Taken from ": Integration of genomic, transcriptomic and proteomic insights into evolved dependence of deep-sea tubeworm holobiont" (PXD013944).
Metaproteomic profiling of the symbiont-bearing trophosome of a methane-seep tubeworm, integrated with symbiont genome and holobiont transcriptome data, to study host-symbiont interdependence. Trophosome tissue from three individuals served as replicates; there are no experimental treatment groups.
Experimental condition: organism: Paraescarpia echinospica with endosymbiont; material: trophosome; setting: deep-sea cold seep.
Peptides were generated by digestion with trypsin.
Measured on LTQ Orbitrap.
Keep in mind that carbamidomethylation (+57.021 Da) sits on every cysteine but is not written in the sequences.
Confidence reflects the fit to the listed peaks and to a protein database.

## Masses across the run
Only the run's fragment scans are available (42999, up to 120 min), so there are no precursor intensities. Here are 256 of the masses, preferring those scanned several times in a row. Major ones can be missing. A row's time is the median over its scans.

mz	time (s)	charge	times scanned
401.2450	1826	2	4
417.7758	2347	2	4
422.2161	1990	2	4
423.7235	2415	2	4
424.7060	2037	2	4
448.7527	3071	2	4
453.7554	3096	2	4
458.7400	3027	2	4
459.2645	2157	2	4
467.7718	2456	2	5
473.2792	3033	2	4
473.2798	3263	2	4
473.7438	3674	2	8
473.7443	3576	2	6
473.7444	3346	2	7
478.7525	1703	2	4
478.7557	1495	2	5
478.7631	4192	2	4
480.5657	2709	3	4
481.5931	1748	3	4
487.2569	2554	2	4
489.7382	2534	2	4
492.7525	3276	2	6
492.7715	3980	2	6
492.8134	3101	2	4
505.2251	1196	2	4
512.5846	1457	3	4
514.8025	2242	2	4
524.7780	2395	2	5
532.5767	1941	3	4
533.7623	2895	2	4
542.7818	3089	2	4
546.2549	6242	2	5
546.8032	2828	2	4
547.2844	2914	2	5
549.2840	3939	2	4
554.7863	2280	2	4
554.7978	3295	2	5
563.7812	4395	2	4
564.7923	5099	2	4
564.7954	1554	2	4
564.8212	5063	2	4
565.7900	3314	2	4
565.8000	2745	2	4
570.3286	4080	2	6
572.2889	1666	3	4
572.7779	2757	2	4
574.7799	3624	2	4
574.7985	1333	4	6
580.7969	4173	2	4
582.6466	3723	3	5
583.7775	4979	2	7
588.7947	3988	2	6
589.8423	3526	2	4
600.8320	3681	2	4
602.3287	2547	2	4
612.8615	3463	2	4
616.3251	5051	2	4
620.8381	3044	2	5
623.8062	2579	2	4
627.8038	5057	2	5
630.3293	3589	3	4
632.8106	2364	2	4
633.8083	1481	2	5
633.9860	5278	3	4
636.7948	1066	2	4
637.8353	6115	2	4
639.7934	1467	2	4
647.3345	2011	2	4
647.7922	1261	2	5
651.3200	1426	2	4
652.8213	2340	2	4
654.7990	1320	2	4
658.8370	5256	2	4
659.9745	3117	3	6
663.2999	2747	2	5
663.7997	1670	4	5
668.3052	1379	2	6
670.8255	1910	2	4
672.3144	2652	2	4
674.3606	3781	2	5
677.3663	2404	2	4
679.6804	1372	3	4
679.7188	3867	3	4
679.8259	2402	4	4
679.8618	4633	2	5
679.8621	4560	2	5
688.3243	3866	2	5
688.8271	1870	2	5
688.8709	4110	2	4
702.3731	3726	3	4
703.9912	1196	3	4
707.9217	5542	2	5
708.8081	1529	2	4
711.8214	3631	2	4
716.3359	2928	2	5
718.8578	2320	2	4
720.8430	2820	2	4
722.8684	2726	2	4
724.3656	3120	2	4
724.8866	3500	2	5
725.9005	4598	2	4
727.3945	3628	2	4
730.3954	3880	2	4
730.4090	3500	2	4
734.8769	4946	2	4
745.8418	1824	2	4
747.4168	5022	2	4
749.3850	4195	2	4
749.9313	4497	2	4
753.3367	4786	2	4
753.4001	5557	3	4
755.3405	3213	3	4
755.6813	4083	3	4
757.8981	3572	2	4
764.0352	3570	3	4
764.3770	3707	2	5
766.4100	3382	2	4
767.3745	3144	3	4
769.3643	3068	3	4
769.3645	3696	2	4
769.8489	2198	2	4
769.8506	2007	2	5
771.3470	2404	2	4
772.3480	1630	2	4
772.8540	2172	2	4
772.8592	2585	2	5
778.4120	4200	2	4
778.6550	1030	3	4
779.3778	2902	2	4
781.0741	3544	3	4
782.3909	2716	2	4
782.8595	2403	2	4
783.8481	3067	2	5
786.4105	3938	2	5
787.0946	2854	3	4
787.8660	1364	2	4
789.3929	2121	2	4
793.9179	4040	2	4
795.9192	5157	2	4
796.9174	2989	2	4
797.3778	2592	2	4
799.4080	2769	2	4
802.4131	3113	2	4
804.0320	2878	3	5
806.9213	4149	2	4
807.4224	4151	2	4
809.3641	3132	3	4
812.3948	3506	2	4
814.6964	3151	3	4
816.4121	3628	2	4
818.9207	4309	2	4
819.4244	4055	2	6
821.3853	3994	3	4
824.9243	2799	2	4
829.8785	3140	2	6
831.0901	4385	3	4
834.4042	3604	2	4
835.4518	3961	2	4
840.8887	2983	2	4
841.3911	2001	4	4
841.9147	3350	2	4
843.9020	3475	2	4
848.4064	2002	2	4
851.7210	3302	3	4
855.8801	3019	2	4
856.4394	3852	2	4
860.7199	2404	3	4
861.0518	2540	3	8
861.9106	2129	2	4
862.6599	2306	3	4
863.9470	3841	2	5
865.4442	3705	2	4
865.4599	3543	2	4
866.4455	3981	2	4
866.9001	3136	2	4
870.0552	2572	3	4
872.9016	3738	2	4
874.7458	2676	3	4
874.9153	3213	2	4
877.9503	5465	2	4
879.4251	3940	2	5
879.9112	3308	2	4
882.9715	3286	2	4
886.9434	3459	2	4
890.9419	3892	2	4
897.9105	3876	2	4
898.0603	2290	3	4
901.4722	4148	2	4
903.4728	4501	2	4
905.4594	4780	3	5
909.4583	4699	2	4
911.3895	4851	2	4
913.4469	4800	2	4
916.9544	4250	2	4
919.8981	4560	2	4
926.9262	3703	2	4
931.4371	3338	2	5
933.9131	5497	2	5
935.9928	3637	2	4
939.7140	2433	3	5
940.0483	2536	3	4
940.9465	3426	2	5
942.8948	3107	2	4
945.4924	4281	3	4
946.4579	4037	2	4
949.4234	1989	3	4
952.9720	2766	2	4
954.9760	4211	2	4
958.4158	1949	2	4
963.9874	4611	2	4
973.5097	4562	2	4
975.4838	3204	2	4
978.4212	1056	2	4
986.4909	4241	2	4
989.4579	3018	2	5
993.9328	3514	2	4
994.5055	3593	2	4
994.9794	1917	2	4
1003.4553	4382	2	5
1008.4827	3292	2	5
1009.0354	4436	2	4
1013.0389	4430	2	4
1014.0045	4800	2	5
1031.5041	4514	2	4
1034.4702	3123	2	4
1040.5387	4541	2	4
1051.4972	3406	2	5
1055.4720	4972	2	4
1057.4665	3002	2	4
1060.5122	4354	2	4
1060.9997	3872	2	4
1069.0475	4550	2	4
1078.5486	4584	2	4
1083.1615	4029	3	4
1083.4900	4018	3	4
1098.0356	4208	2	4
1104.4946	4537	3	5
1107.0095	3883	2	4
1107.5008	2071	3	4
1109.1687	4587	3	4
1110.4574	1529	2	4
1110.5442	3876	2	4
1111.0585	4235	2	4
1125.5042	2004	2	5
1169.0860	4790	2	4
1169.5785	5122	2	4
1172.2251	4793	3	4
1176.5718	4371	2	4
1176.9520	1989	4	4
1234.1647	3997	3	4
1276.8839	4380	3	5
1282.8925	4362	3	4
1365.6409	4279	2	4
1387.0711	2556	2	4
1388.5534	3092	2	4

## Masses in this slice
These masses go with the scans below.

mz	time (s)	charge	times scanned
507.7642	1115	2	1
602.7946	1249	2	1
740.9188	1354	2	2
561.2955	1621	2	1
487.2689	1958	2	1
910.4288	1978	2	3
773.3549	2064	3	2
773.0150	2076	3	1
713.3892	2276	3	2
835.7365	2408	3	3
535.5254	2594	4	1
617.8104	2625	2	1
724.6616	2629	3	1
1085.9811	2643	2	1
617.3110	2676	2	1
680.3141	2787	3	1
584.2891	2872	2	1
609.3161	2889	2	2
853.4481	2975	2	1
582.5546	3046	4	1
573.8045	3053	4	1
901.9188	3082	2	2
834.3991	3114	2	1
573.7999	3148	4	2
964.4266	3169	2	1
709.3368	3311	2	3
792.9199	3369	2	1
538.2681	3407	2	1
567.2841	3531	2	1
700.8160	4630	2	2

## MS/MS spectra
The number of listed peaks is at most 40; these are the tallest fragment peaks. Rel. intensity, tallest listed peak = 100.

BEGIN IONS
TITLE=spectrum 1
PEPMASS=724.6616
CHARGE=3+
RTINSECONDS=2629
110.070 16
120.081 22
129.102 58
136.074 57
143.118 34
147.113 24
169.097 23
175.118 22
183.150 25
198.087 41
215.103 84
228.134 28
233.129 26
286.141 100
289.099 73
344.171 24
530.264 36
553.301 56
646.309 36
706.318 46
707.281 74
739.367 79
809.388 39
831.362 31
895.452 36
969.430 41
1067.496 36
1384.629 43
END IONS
Possible peptides:
* VDAVGCALDSDGDGVADYKDK as its M+2 isotope: 90%
Identified fragments: 286.141 [b3], 215.103 [b2], 739.367 [y6], 289.099 [int. GCA], 129.102 [y1-H2O], 136.074 [immonium Y], 553.301 [y4], 969.430 [y19-H2O^2], 895.452 [y8], 1067.496 [y10], 228.134 [int. AVG], 147.113 [y1]

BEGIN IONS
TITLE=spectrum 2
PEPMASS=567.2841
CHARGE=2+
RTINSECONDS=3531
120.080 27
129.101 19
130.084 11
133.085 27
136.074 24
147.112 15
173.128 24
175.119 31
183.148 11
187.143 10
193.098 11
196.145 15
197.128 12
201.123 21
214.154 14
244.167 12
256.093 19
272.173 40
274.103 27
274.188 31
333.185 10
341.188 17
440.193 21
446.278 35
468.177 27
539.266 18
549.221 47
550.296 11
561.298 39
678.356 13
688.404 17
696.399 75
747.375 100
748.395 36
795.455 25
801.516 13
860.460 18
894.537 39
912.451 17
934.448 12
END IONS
Possible peptides:
* GDTLWDISAR: 99%
Identified fragments: 747.375 [y6], 561.298 [y5], 175.119 [y1], 274.103 [b3], 256.093 [b3-H2O], 860.460 [y7], 333.185 [y3]

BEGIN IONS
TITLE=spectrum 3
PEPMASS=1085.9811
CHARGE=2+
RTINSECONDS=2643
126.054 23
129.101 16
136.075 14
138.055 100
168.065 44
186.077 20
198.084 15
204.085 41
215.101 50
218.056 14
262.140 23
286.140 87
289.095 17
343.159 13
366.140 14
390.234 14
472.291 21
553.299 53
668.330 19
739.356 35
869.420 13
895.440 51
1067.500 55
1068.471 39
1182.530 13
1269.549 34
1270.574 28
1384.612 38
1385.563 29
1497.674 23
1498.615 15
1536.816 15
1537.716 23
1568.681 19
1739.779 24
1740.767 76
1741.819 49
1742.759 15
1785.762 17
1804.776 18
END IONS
Possible peptides:
* VDAVGCALDSDGDGVADYKDK as its M+1 isotope: 99%
Identified fragments: 286.140 [b3], 1067.500 [y10], 553.299 [y4], 895.440 [y8], 215.101 [b2], 739.356 [y6], 1269.549 [y12], 1497.674 [y14], 262.140 [y2], 668.330 [y5], 1785.762 [y17], 289.095 [int. GCA], 129.101 [y1-H2O], 390.234 [y3], 136.075 [immonium Y], 1182.530 [y11], 343.159 [int. DAVG]

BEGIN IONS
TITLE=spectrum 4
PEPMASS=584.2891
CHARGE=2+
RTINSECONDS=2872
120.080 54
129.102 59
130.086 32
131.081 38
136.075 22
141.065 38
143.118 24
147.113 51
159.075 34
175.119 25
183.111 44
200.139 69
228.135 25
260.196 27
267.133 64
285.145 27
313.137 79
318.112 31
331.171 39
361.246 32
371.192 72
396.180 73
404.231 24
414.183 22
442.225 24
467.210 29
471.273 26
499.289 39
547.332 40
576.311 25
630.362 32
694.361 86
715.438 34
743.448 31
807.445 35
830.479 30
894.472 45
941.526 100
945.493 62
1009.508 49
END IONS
Possible peptides:
* GTDSIM[Oxidation]WTIK: 99%
Identified fragments: 694.361 [y5], 129.102 [y1-H2O], 147.113 [y1], 1009.508 [y8], 894.472 [y7], 547.332 [y4], 131.081 [a2], 141.065 [b2-H2O], 807.445 [y6], 159.075 [b2], 630.362 [y5-CH4SO], 361.246 [y3], 130.086 [y1-NH3], 743.448 [y6-CH4SO], 830.479 [y7-CH4SO], 260.196 [y2], 404.231 [y6^2]

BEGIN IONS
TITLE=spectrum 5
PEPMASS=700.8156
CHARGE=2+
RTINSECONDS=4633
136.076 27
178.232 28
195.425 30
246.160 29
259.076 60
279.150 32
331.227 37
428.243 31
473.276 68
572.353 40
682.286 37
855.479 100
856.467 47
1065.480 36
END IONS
Possible peptides:
* [Gln->pyro-Glu]-QM[Oxidation]GDDPWVNLAR: 90%
Identified fragments: 855.479 [y7], 473.276 [y4], 259.076 [b2], 572.353 [y5], 428.243 [y7^2], 246.160 [y2]

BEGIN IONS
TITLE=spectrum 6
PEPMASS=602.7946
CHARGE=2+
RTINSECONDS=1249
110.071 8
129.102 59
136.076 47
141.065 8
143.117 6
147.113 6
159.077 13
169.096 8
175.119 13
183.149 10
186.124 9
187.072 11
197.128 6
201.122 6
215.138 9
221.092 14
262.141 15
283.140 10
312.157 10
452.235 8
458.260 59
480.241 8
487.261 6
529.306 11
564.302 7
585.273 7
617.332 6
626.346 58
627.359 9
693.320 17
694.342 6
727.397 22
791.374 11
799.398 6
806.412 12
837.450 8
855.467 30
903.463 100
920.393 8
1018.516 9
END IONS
Possible peptides:
* GEYGATPAPVDK: 99%
Identified fragments: 458.260 [y4], 129.102 [y1-H2O], 626.346 [y6], 136.076 [immonium Y], 855.467 [y9], 727.397 [y7], 262.141 [y2], 221.092 [int. YG], 159.077 [a2], 187.072 [b2], 529.306 [y5], 312.157 [int. PVD], 1018.516 [y10], 169.096 [int. PA], 837.450 [y9-H2O], 197.128 [int. PV], 147.113 [y1]

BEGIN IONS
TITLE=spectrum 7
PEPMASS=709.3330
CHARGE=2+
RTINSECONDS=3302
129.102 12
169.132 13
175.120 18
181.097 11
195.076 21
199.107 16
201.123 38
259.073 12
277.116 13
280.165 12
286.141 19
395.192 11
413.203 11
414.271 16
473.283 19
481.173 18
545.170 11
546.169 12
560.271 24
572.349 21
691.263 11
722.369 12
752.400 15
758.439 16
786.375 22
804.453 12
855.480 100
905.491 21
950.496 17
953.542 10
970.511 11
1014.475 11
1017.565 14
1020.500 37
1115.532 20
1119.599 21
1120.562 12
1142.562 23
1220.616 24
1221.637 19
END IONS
Compared with scan 5, this peptide measures about 17.03 Da heavier. Recurring here: scan 5's y4, y5 and y7.
Possible peptides:
* QM[Oxidation]GDDPWVNLAR: 99%
Identified fragments: 855.480 [y7], 1142.562 [y10], 572.349 [y5], 473.283 [y4], 175.120 [y1], 758.439 [y6], 259.073 [b2-NH3], 545.170 [b5-H2O], 970.511 [y8]

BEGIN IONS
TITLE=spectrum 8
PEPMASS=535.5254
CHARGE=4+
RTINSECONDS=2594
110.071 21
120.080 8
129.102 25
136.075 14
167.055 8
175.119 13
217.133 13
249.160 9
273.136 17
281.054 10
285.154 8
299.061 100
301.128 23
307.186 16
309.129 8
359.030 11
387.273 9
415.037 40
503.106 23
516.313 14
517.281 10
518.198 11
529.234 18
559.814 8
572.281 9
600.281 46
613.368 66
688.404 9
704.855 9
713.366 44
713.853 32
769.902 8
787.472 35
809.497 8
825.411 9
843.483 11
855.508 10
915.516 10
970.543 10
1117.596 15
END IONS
Possible peptides:
* HYLDAIGGGHFDNKPELVR as its M+1 isotope: 99%
Identified fragments: 613.368 [y5], 600.281 [b5], 713.366 [b6], 301.128 [b2], 110.071 [immonium H], 529.234 [b4], 273.136 [a2], 307.186 [y5^2], 1117.596 [y9], 516.313 [y4], 136.075 [immonium Y], 175.119 [y1], 970.543 [y8], 855.508 [y7], 704.855 [y13-NH3^2], 572.281 [a5], 387.273 [y3], 285.154 [int. IGGG], 769.902 [y14^2], 309.129 [int. GGGH], 120.080 [immonium F]

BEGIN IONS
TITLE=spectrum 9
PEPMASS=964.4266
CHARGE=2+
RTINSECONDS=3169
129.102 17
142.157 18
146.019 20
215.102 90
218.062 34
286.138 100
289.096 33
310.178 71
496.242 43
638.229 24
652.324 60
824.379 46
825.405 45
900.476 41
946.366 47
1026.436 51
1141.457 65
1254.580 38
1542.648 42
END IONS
Possible peptides:
* VDAVGCALDSDGDGVADYK as its M+1 isotope: 99%
Identified fragments: 286.138 [b3], 215.102 [b2], 310.178 [y2], 1141.457 [y11], 652.324 [y6], 1026.436 [y10], 824.379 [y8], 496.242 [y4], 1542.648 [y15], 289.096 [int. GCA], 129.102 [y1-H2O]

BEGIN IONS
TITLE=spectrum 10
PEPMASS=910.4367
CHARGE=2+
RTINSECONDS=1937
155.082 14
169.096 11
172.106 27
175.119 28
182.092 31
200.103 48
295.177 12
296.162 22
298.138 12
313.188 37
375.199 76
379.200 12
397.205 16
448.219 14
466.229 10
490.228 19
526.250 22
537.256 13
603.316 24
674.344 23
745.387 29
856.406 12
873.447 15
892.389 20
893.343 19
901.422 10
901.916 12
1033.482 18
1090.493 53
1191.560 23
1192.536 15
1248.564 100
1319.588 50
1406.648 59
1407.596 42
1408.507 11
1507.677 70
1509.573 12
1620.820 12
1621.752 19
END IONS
Possible peptides:
* QAITSAGTGCQAALDAER: 99%
Identified fragments: 1248.564 [y12], 375.199 [y3], 1507.677 [y15], 1406.648 [y14], 1090.493 [y10], 1319.588 [y13], 200.103 [b2], 313.188 [b3], 182.092 [b2-H2O], 745.387 [y7], 175.119 [y1], 172.106 [a2], 603.316 [y5], 1191.560 [y11], 674.344 [y6], 296.162 [b3-NH3], 490.228 [y4], 1033.482 [y9], 397.205 [b4-NH3], 873.447 [y8], 901.916 [precursor-NH3^2], 295.177 [b3-H2O], 856.406 [y8-NH3], 901.422 [precursor-H2O^2]

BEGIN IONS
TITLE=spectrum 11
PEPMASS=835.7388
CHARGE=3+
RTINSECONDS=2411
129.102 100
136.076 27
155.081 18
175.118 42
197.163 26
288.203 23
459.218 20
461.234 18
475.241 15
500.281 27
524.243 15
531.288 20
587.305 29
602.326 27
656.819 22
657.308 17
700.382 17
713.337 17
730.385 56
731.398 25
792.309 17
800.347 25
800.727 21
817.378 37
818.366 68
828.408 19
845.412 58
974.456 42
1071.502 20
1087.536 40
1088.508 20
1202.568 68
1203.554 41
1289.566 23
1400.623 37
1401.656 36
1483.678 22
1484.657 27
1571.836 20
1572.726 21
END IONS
Possible peptides: unidentified

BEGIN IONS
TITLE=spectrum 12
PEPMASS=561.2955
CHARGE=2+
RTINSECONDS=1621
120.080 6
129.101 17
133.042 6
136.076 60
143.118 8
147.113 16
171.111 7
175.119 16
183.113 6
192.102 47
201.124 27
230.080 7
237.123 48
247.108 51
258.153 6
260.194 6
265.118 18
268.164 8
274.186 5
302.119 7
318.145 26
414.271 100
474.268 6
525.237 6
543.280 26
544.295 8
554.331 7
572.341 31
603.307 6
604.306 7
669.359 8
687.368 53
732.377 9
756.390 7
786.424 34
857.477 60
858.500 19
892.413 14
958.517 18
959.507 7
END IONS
Possible peptides:
* YTAVDGTPGLK: 99%
Identified fragments: 414.271 [y4], 857.477 [y9], 136.076 [immonium Y], 687.368 [y7], 247.108 [b2-H2O], 237.123 [a2], 786.424 [y8], 572.341 [y6], 318.145 [b3-H2O], 958.517 [y10], 265.118 [b2], 129.101 [y1-H2O], 147.113 [y1], 143.118 [int. AV-CO], 669.359 [y7-H2O], 268.164 [int. PGL], 171.111 [int. AV], 554.331 [y6-H2O], 260.194 [y2]

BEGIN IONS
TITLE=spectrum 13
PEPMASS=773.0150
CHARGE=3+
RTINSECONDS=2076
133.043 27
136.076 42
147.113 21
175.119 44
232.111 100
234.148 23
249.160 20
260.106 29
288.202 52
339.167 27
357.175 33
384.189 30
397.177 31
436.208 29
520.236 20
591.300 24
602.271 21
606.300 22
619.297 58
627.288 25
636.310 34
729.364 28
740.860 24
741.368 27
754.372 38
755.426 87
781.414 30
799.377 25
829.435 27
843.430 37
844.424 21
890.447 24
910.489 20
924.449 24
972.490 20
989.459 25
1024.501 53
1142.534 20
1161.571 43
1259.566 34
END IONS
Possible peptides:
* NNPHGVPLCQTGNEYSISDSK: 90%
Identified fragments: 619.297 [b6], 136.076 [immonium Y], 636.310 [y6], 436.208 [y4], 829.435 [b8], 133.043 [immonium C(cam)], 799.377 [y7], 989.459 [b9], 591.300 [a6], 234.148 [y2], 602.271 [b6-NH3], 147.113 [y1], 520.236 [b5]

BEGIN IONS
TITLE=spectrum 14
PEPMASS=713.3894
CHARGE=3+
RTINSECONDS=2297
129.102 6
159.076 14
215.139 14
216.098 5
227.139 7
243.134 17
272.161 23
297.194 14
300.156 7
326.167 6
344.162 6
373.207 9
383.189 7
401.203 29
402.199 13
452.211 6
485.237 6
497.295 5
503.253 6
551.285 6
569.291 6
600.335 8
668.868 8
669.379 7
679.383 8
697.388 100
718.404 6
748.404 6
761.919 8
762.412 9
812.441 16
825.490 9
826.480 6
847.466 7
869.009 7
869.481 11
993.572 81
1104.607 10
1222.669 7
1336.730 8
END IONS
Possible peptides:
* TGLEITSVNTQPAKPPEQVK as its M+1 isotope: 99%
Identified fragments: 697.388 [y6], 993.572 [y9], 401.203 [b4], 272.161 [b3], 243.134 [int. LE], 812.441 [y15^2], 159.076 [b2], 215.139 [int. IT], 297.194 [int. PAK], 402.199 [int. TSVN], 1104.607 [y10-NH3], 825.490 [y7], 373.207 [a4], 761.919 [y14^2], 1336.730 [y12], 600.335 [y5], 679.383 [y6-H2O], 668.868 [y12^2], 1222.669 [y11], 300.156 [int. GLE], 383.189 [b4-H2O], 129.102 [y1-H2O], 452.211 [int. PPEQ], 551.285 [int. PPEQV], 718.404 [y13^2], 216.098 [int. NT], 497.295 [y9^2]

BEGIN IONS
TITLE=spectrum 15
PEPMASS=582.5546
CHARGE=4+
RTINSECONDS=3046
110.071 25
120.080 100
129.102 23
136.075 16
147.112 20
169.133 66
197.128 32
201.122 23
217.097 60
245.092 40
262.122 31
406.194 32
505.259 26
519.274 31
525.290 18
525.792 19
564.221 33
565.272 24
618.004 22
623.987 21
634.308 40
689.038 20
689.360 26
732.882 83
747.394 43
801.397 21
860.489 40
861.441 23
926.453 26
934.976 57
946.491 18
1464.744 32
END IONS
Possible peptides:
* FNPVGPLHPQNHQLIDISGDK as its M+1 isotope: 99%
Identified fragments: 120.080 [immonium F], 732.882 [y13^2], 169.133 [int. PV-CO], 934.976 [y17^2], 747.394 [y7], 245.092 [b2-NH3], 860.489 [y8], 634.308 [y6], 406.194 [y4], 1464.744 [y13], 197.128 [int. PV], 262.122 [b2], 519.274 [y5], 926.453 [y17-NH3^2], 110.071 [immonium H], 129.102 [y1-H2O], 201.122 [int. IS], 801.397 [y14^2], 147.112 [y1], 689.038 [b19^3]

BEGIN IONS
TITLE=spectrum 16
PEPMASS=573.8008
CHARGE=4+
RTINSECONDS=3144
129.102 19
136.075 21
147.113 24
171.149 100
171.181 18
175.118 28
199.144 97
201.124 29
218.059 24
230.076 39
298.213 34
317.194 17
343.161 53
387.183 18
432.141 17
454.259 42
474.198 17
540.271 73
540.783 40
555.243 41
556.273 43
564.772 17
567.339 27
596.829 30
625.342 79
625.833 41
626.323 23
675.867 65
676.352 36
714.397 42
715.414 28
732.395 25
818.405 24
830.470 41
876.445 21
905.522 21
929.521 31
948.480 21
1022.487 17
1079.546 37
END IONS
Possible peptides:
* VVVVSGDGDLTGIGGNHFIHAAR as its M+1 isotope: 99%
Identified fragments: 171.149 [a2], 199.144 [b2], 625.342 [y12^2], 540.271 [y10^2], 675.867 [y13^2], 714.397 [y6], 454.259 [y4], 230.076 [int. GDG], 1079.546 [y10], 298.213 [b3], 596.829 [y11^2], 175.118 [y1], 567.339 [y5], 732.395 [y14^2], 818.405 [y16^2], 948.480 [y8-NH3], 317.194 [y3]

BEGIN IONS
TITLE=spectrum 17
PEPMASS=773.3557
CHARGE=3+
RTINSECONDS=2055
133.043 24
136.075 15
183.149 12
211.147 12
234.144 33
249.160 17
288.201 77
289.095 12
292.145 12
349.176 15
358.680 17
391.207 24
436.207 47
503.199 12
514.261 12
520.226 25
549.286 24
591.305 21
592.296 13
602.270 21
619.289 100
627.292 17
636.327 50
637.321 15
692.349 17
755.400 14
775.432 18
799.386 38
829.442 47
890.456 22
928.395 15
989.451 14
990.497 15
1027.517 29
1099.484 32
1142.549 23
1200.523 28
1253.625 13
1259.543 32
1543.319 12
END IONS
Possible peptides:
* NNPHGVPLCQTGNEYSISDSK as its M+1 isotope: 99%
Identified fragments: 619.289 [b6], 636.327 [y6], 436.207 [y4], 829.442 [b8], 799.386 [y7], 234.144 [y2], 1099.484 [y10], 1200.523 [y11], 520.226 [b5], 391.207 [int. PHGV], 549.286 [y5], 133.043 [immonium C(cam)], 602.270 [b6-NH3], 358.680 [b7^2], 136.075 [immonium Y], 349.176 [y3], 989.451 [b9], 503.199 [b5-NH3], 289.095 [int. CQ]

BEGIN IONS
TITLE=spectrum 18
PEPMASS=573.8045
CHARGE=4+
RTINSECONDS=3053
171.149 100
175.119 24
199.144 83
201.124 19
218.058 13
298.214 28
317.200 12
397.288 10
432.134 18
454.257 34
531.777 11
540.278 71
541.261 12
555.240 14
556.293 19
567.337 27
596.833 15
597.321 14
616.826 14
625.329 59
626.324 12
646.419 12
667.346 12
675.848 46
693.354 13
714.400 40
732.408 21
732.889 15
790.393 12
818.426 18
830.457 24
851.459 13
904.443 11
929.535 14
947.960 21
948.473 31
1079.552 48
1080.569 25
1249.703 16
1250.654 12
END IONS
Possible peptides:
* VVVVSGDGDLTGIGGNHFIHAAR as its M+1 isotope: 99%
Identified fragments: 171.149 [a2], 199.144 [b2], 540.278 [y10^2], 625.329 [y12^2], 1079.552 [y10], 675.848 [y13^2], 714.400 [y6], 454.257 [y4], 948.473 [y8-NH3], 298.214 [b3], 567.337 [y5], 175.119 [y1], 732.408 [y14^2], 947.960 [y19^2], 818.426 [y16^2], 616.826 [y12-NH3^2], 851.459 [y7], 667.346 [y13-NH3^2], 904.443 [y18^2], 397.288 [b4]

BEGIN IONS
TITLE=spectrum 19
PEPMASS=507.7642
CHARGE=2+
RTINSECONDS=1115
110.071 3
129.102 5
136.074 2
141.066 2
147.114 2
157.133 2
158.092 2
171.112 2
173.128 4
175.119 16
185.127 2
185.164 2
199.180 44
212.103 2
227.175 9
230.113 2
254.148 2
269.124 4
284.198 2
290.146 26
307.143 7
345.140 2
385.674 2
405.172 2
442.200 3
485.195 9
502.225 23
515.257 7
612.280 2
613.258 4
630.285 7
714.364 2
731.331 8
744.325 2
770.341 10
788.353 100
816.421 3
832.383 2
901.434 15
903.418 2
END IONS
Possible peptides:
* IIGTQPDDR: 99%
Identified fragments: 788.353 [y7], 199.180 [a2], 290.146 [y2], 502.225 [y4], 175.119 [y1], 901.434 [y8], 770.341 [y7-H2O], 227.175 [b2], 485.195 [y4-NH3], 731.331 [y6], 630.285 [y5], 613.258 [y5-NH3], 171.112 [int. IG], 284.198 [b3], 212.103 [int. TQ-H2O], 158.092 [y1-NH3], 385.674 [y7-H2O^2], 230.113 [int. TQ], 405.172 [y3]

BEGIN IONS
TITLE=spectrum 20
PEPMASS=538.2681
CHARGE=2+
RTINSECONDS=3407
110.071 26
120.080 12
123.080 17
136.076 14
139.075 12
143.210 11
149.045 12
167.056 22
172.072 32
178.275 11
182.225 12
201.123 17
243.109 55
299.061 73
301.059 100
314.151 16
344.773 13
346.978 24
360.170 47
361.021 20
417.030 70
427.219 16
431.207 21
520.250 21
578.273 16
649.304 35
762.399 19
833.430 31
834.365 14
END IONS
Possible peptides:
* NGAALAFAHGF: 99%
Identified fragments: 243.109 [b3], 360.170 [y3], 649.304 [y6], 172.072 [b2], 833.430 [y8], 110.071 [immonium H], 431.207 [y4], 762.399 [y7], 427.219 [b9^2], 578.273 [y5], 314.151 [b4], 120.080 [immonium F]

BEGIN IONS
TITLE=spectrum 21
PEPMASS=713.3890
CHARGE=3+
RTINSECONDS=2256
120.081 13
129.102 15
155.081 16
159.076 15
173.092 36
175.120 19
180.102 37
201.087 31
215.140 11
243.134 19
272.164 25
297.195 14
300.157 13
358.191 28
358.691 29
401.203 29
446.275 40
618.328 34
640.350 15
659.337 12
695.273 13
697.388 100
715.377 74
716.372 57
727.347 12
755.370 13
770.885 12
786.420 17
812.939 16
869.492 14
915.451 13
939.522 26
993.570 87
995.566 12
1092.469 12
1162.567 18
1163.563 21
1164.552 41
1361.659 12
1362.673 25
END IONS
Possible peptides:
* TGLEITSVNTQPAKPPEQVK as its M+1 isotope: 85%
Identified fragments: 697.388 [y6], 993.570 [y9], 401.203 [b4], 272.164 [b3], 129.102 [y1-H2O], 159.076 [b2], 300.157 [int. GLE]

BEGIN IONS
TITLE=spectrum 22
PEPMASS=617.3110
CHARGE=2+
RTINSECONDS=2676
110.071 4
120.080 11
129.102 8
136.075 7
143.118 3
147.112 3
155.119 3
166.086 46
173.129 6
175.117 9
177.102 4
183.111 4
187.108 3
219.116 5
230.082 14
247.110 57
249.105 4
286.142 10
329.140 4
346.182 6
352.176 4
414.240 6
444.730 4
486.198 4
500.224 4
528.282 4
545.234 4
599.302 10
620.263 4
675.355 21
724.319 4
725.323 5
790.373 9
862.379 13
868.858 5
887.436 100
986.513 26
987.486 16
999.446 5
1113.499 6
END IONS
Possible peptides:
* VM[Oxidation]VPDFNAPAR as its M+1 isotope: 99%
Identified fragments: 887.436 [y8], 247.110 [b2], 986.513 [y9], 675.355 [y6], 120.080 [immonium F], 790.373 [y7], 175.117 [y1], 346.182 [b3], 414.240 [y4], 219.116 [a2], 528.282 [y5], 183.111 [b2-CH4SO], 545.234 [int. PDFNA]

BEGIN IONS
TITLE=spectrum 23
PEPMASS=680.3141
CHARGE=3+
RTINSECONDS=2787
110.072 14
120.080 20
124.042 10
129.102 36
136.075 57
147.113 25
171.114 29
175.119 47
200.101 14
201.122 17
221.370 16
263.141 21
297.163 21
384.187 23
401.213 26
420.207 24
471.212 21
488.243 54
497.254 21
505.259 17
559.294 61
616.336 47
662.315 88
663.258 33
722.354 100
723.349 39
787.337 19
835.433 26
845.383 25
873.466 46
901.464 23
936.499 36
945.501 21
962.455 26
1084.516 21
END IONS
Possible peptides:
* VALQGNM[Oxidation]DPCTLYASPER as its M+1 isotope: 75%
* VALQGN[Deamidated]M[Oxidation]DPCTLYASPER: 10%
The 1 Da shift has two readings: isotope or deamidation.
Identified fragments, assuming the first: 722.354 [y6], 559.294 [y5], 136.075 [immonium Y], 488.243 [y4], 175.119 [y1], 171.114 [b2], 401.213 [y3], 835.433 [y7], 845.383 [b8], 384.187 [y3-NH3], 471.212 [y4-NH3]

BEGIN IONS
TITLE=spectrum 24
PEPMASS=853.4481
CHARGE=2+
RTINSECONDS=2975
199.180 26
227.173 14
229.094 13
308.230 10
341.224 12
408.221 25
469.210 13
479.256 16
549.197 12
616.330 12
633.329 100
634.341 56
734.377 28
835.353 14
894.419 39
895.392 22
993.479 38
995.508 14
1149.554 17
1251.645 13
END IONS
Possible peptides:
* LLNNTGVVCTPGAGFGK as its M+1 isotope: 85%
Identified fragments: 633.329 [y7], 993.479 [y10], 734.377 [y8], 199.180 [a2], 408.221 [y4], 1149.554 [y12], 479.256 [y5], 227.173 [b2]

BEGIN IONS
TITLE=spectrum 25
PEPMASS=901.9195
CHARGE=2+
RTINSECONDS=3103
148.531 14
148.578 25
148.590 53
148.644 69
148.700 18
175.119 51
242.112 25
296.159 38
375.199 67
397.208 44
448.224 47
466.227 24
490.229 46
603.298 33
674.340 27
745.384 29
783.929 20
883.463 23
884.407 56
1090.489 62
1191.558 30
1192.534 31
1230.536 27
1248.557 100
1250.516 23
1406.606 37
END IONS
Relative to scan 10, this peptide measures about 17.03 Da lighter. Recurring here: that scan's y1, y3, y4, y6, y7, y10, y11 and y12. Shifted by that mass: scan 10's b3 to 296.159.
Possible peptides:
* [Gln->pyro-Glu]-QAITSAGTGCQAALDAER: 99%
Identified fragments: 1248.557 [y12], 375.199 [y3], 1090.489 [y10], 175.119 [y1], 490.229 [y4], 397.208 [b4], 296.159 [b3], 1406.606 [y14], 603.298 [y5], 1191.558 [y11], 745.384 [y7], 674.340 [y6], 1230.536 [y12-H2O], 466.227 [b5-H2O]

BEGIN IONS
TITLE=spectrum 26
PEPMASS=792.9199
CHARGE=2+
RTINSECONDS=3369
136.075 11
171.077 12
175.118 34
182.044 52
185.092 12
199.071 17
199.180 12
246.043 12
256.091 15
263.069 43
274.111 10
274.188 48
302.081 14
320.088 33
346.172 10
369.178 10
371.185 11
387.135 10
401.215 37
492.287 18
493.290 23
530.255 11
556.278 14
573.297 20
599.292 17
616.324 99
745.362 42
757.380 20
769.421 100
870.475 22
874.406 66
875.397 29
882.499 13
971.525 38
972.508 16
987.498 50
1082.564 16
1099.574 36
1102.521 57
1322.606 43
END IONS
Possible peptides:
* VGDTLQTLNLEPER: 90%
Identified fragments: 971.525 [y8], 401.215 [y3], 1099.574 [y9], 175.118 [y1], 870.475 [y7], 757.380 [y6], 1082.564 [y9-NH3], 530.255 [y4]

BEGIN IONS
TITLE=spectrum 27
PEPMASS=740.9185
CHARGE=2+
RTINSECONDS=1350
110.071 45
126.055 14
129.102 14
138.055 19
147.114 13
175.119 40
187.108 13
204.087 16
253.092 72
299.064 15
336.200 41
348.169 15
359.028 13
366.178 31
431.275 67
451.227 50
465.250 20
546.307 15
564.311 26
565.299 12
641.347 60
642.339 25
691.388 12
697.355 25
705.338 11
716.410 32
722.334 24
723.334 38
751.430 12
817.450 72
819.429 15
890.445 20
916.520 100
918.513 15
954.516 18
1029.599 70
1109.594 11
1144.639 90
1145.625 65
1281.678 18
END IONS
Possible peptides:
* VVHDIVTGIDAGKR as its M+1 isotope: 99%
Identified fragments: 916.520 [y9], 1144.639 [y11], 817.450 [y8], 253.092 [int. HD], 1029.599 [y10], 431.275 [y4], 641.347 [y12^2], 451.227 [b4], 110.071 [immonium H], 336.200 [b3], 175.119 [y1], 716.410 [y7], 366.178 [int. HDI], 564.311 [b5], 1281.678 [y12], 546.307 [y5]

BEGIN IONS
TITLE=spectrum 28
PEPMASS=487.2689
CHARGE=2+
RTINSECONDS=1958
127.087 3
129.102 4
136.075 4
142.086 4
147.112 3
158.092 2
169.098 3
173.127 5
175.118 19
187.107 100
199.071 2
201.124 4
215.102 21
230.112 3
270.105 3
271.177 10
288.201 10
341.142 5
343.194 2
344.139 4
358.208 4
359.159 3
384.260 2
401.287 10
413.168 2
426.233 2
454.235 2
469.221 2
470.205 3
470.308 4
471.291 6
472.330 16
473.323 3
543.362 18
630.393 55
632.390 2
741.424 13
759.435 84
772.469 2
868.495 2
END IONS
Possible peptides:
* DVESAAIIR: 99%
Identified fragments: 187.107 [a2], 759.435 [y7], 630.393 [y6], 215.102 [b2], 175.118 [y1], 543.362 [y5], 472.330 [y4], 741.424 [y7-H2O], 401.287 [y3], 288.201 [y2], 271.177 [y2-NH3], 230.112 [int. SAA], 158.092 [y1-NH3], 413.168 [b4-H2O], 384.260 [y3-NH3]

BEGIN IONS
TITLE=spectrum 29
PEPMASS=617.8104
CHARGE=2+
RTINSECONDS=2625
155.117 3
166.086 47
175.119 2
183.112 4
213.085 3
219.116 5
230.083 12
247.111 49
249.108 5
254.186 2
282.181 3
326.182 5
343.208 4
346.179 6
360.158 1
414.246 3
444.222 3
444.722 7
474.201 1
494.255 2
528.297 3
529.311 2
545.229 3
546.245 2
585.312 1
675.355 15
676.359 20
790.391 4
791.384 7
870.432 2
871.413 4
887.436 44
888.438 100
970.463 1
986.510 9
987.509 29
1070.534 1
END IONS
Possible peptides:
* VM[Oxidation]VPDFNAPAR as its M+2 isotope: 99%
Identified fragments: 888.438 [y8 M+1], 247.111 [b2], 887.436 [y8], 987.509 [y9 M+1], 676.359 [y6 M+1], 675.355 [y6], 986.510 [y9], 444.722 [y8^2 M+1], 346.179 [b3], 219.116 [a2], 326.182 [y3-NH3], 343.208 [y3], 790.391 [y7], 183.112 [b2-CH4SO], 444.222 [y8^2], 282.181 [b3-CH4SO], 414.246 [y4], 175.119 [y1], 474.201 [int. PDFN], 360.158 [int. PDF]

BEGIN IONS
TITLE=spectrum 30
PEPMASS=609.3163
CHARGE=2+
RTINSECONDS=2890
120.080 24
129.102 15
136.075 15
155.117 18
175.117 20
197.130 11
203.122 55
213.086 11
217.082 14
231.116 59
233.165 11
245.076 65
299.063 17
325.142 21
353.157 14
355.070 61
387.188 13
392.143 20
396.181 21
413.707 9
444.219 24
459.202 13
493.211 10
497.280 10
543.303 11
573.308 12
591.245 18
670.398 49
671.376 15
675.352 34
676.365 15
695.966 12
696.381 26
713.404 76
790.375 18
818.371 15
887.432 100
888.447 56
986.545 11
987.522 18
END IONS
Possible peptides:
* VMVPDFNAPAR as its M+1 isotope: 90%
Identified fragments: 887.432 [y8], 231.116 [b2], 203.122 [a2], 675.352 [y6], 444.219 [y8^2], 120.080 [immonium F], 175.117 [y1], 790.375 [y7]

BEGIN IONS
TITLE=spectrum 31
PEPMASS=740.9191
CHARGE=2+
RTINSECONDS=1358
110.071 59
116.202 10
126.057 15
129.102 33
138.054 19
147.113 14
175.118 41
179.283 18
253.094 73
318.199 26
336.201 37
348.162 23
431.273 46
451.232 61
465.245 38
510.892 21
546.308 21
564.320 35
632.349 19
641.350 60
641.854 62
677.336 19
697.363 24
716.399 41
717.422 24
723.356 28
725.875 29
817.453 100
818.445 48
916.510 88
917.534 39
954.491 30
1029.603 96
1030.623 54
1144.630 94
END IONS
Possible peptides:
* VVHDIVTGIDAGKR as its M+1 isotope: 99%
Identified fragments: 817.453 [y8], 1029.603 [y10], 1144.630 [y11], 916.510 [y9], 253.094 [int. HD], 641.854 [y12^2 M+1], 451.232 [b4], 641.350 [y12^2], 110.071 [immonium H], 431.273 [y4], 716.399 [y7], 175.118 [y1], 465.245 [int. VHDI], 336.201 [b3], 564.320 [b5], 546.308 [y5], 632.349 [y12-H2O^2]

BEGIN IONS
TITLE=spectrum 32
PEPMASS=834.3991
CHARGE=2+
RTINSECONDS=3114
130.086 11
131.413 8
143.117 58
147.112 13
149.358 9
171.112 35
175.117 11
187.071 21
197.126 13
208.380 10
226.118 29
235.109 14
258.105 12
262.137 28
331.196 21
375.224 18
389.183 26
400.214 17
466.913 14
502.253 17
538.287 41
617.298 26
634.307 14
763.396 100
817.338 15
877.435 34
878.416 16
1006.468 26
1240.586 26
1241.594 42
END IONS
Possible peptides:
* GIAGESFENPQYLDK: 99%
Identified fragments: 763.396 [y6], 143.117 [a2], 538.287 [y4], 171.112 [b2], 877.435 [y7], 226.118 [int. PQ], 262.137 [y2], 1006.468 [y8], 389.183 [int. PQY], 1240.586 [y10], 187.071 [int. GE], 375.224 [y3], 235.109 [int. SF], 147.112 [y1], 258.105 [int. AGE], 130.086 [y1-NH3]

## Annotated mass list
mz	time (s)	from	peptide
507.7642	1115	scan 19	IIGTQPDDR
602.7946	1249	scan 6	GEYGATPAPVDK
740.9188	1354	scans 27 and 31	VVHDIVTGIDAGKR as its M+1 isotope
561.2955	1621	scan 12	YTAVDGTPGLK
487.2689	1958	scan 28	DVESAAIIR
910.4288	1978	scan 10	QAITSAGTGCQAALDAER
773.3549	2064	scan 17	NNPHGVPLCQTGNEYSISDSK as its M+1 isotope
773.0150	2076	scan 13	NNPHGVPLCQTGNEYSISDSK
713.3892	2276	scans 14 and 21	TGLEITSVNTQPAKPPEQVK as its M+1 isotope
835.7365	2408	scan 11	unknown
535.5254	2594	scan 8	HYLDAIGGGHFDNKPELVR as its M+1 isotope
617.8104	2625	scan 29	VM[Oxidation]VPDFNAPAR as its M+2 isotope
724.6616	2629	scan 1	VDAVGCALDSDGDGVADYKDK as its M+2 isotope
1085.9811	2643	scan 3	VDAVGCALDSDGDGVADYKDK as its M+1 isotope
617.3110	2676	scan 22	VM[Oxidation]VPDFNAPAR as its M+1 isotope
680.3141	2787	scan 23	VALQGNM[Oxidation]DPCTLYASPER as its M+1 isotope (uncertain)
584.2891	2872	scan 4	GTDSIM[Oxidation]WTIK
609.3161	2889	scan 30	VMVPDFNAPAR as its M+1 isotope
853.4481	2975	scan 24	LLNNTGVVCTPGAGFGK as its M+1 isotope
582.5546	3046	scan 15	FNPVGPLHPQNHQLIDISGDK as its M+1 isotope
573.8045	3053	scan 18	VVVVSGDGDLTGIGGNHFIHAAR as its M+1 isotope
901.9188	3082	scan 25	[Gln->pyro-Glu]-QAITSAGTGCQAALDAER
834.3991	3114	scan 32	GIAGESFENPQYLDK
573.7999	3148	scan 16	VVVVSGDGDLTGIGGNHFIHAAR as its M+1 isotope
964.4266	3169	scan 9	VDAVGCALDSDGDGVADYK as its M+1 isotope
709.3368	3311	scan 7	QM[Oxidation]GDDPWVNLAR
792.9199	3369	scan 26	VGDTLQTLNLEPER
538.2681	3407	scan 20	NGAALAFAHGF
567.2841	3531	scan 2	GDTLWDISAR
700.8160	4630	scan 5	[Gln->pyro-Glu]-QM[Oxidation]GDDPWVNLAR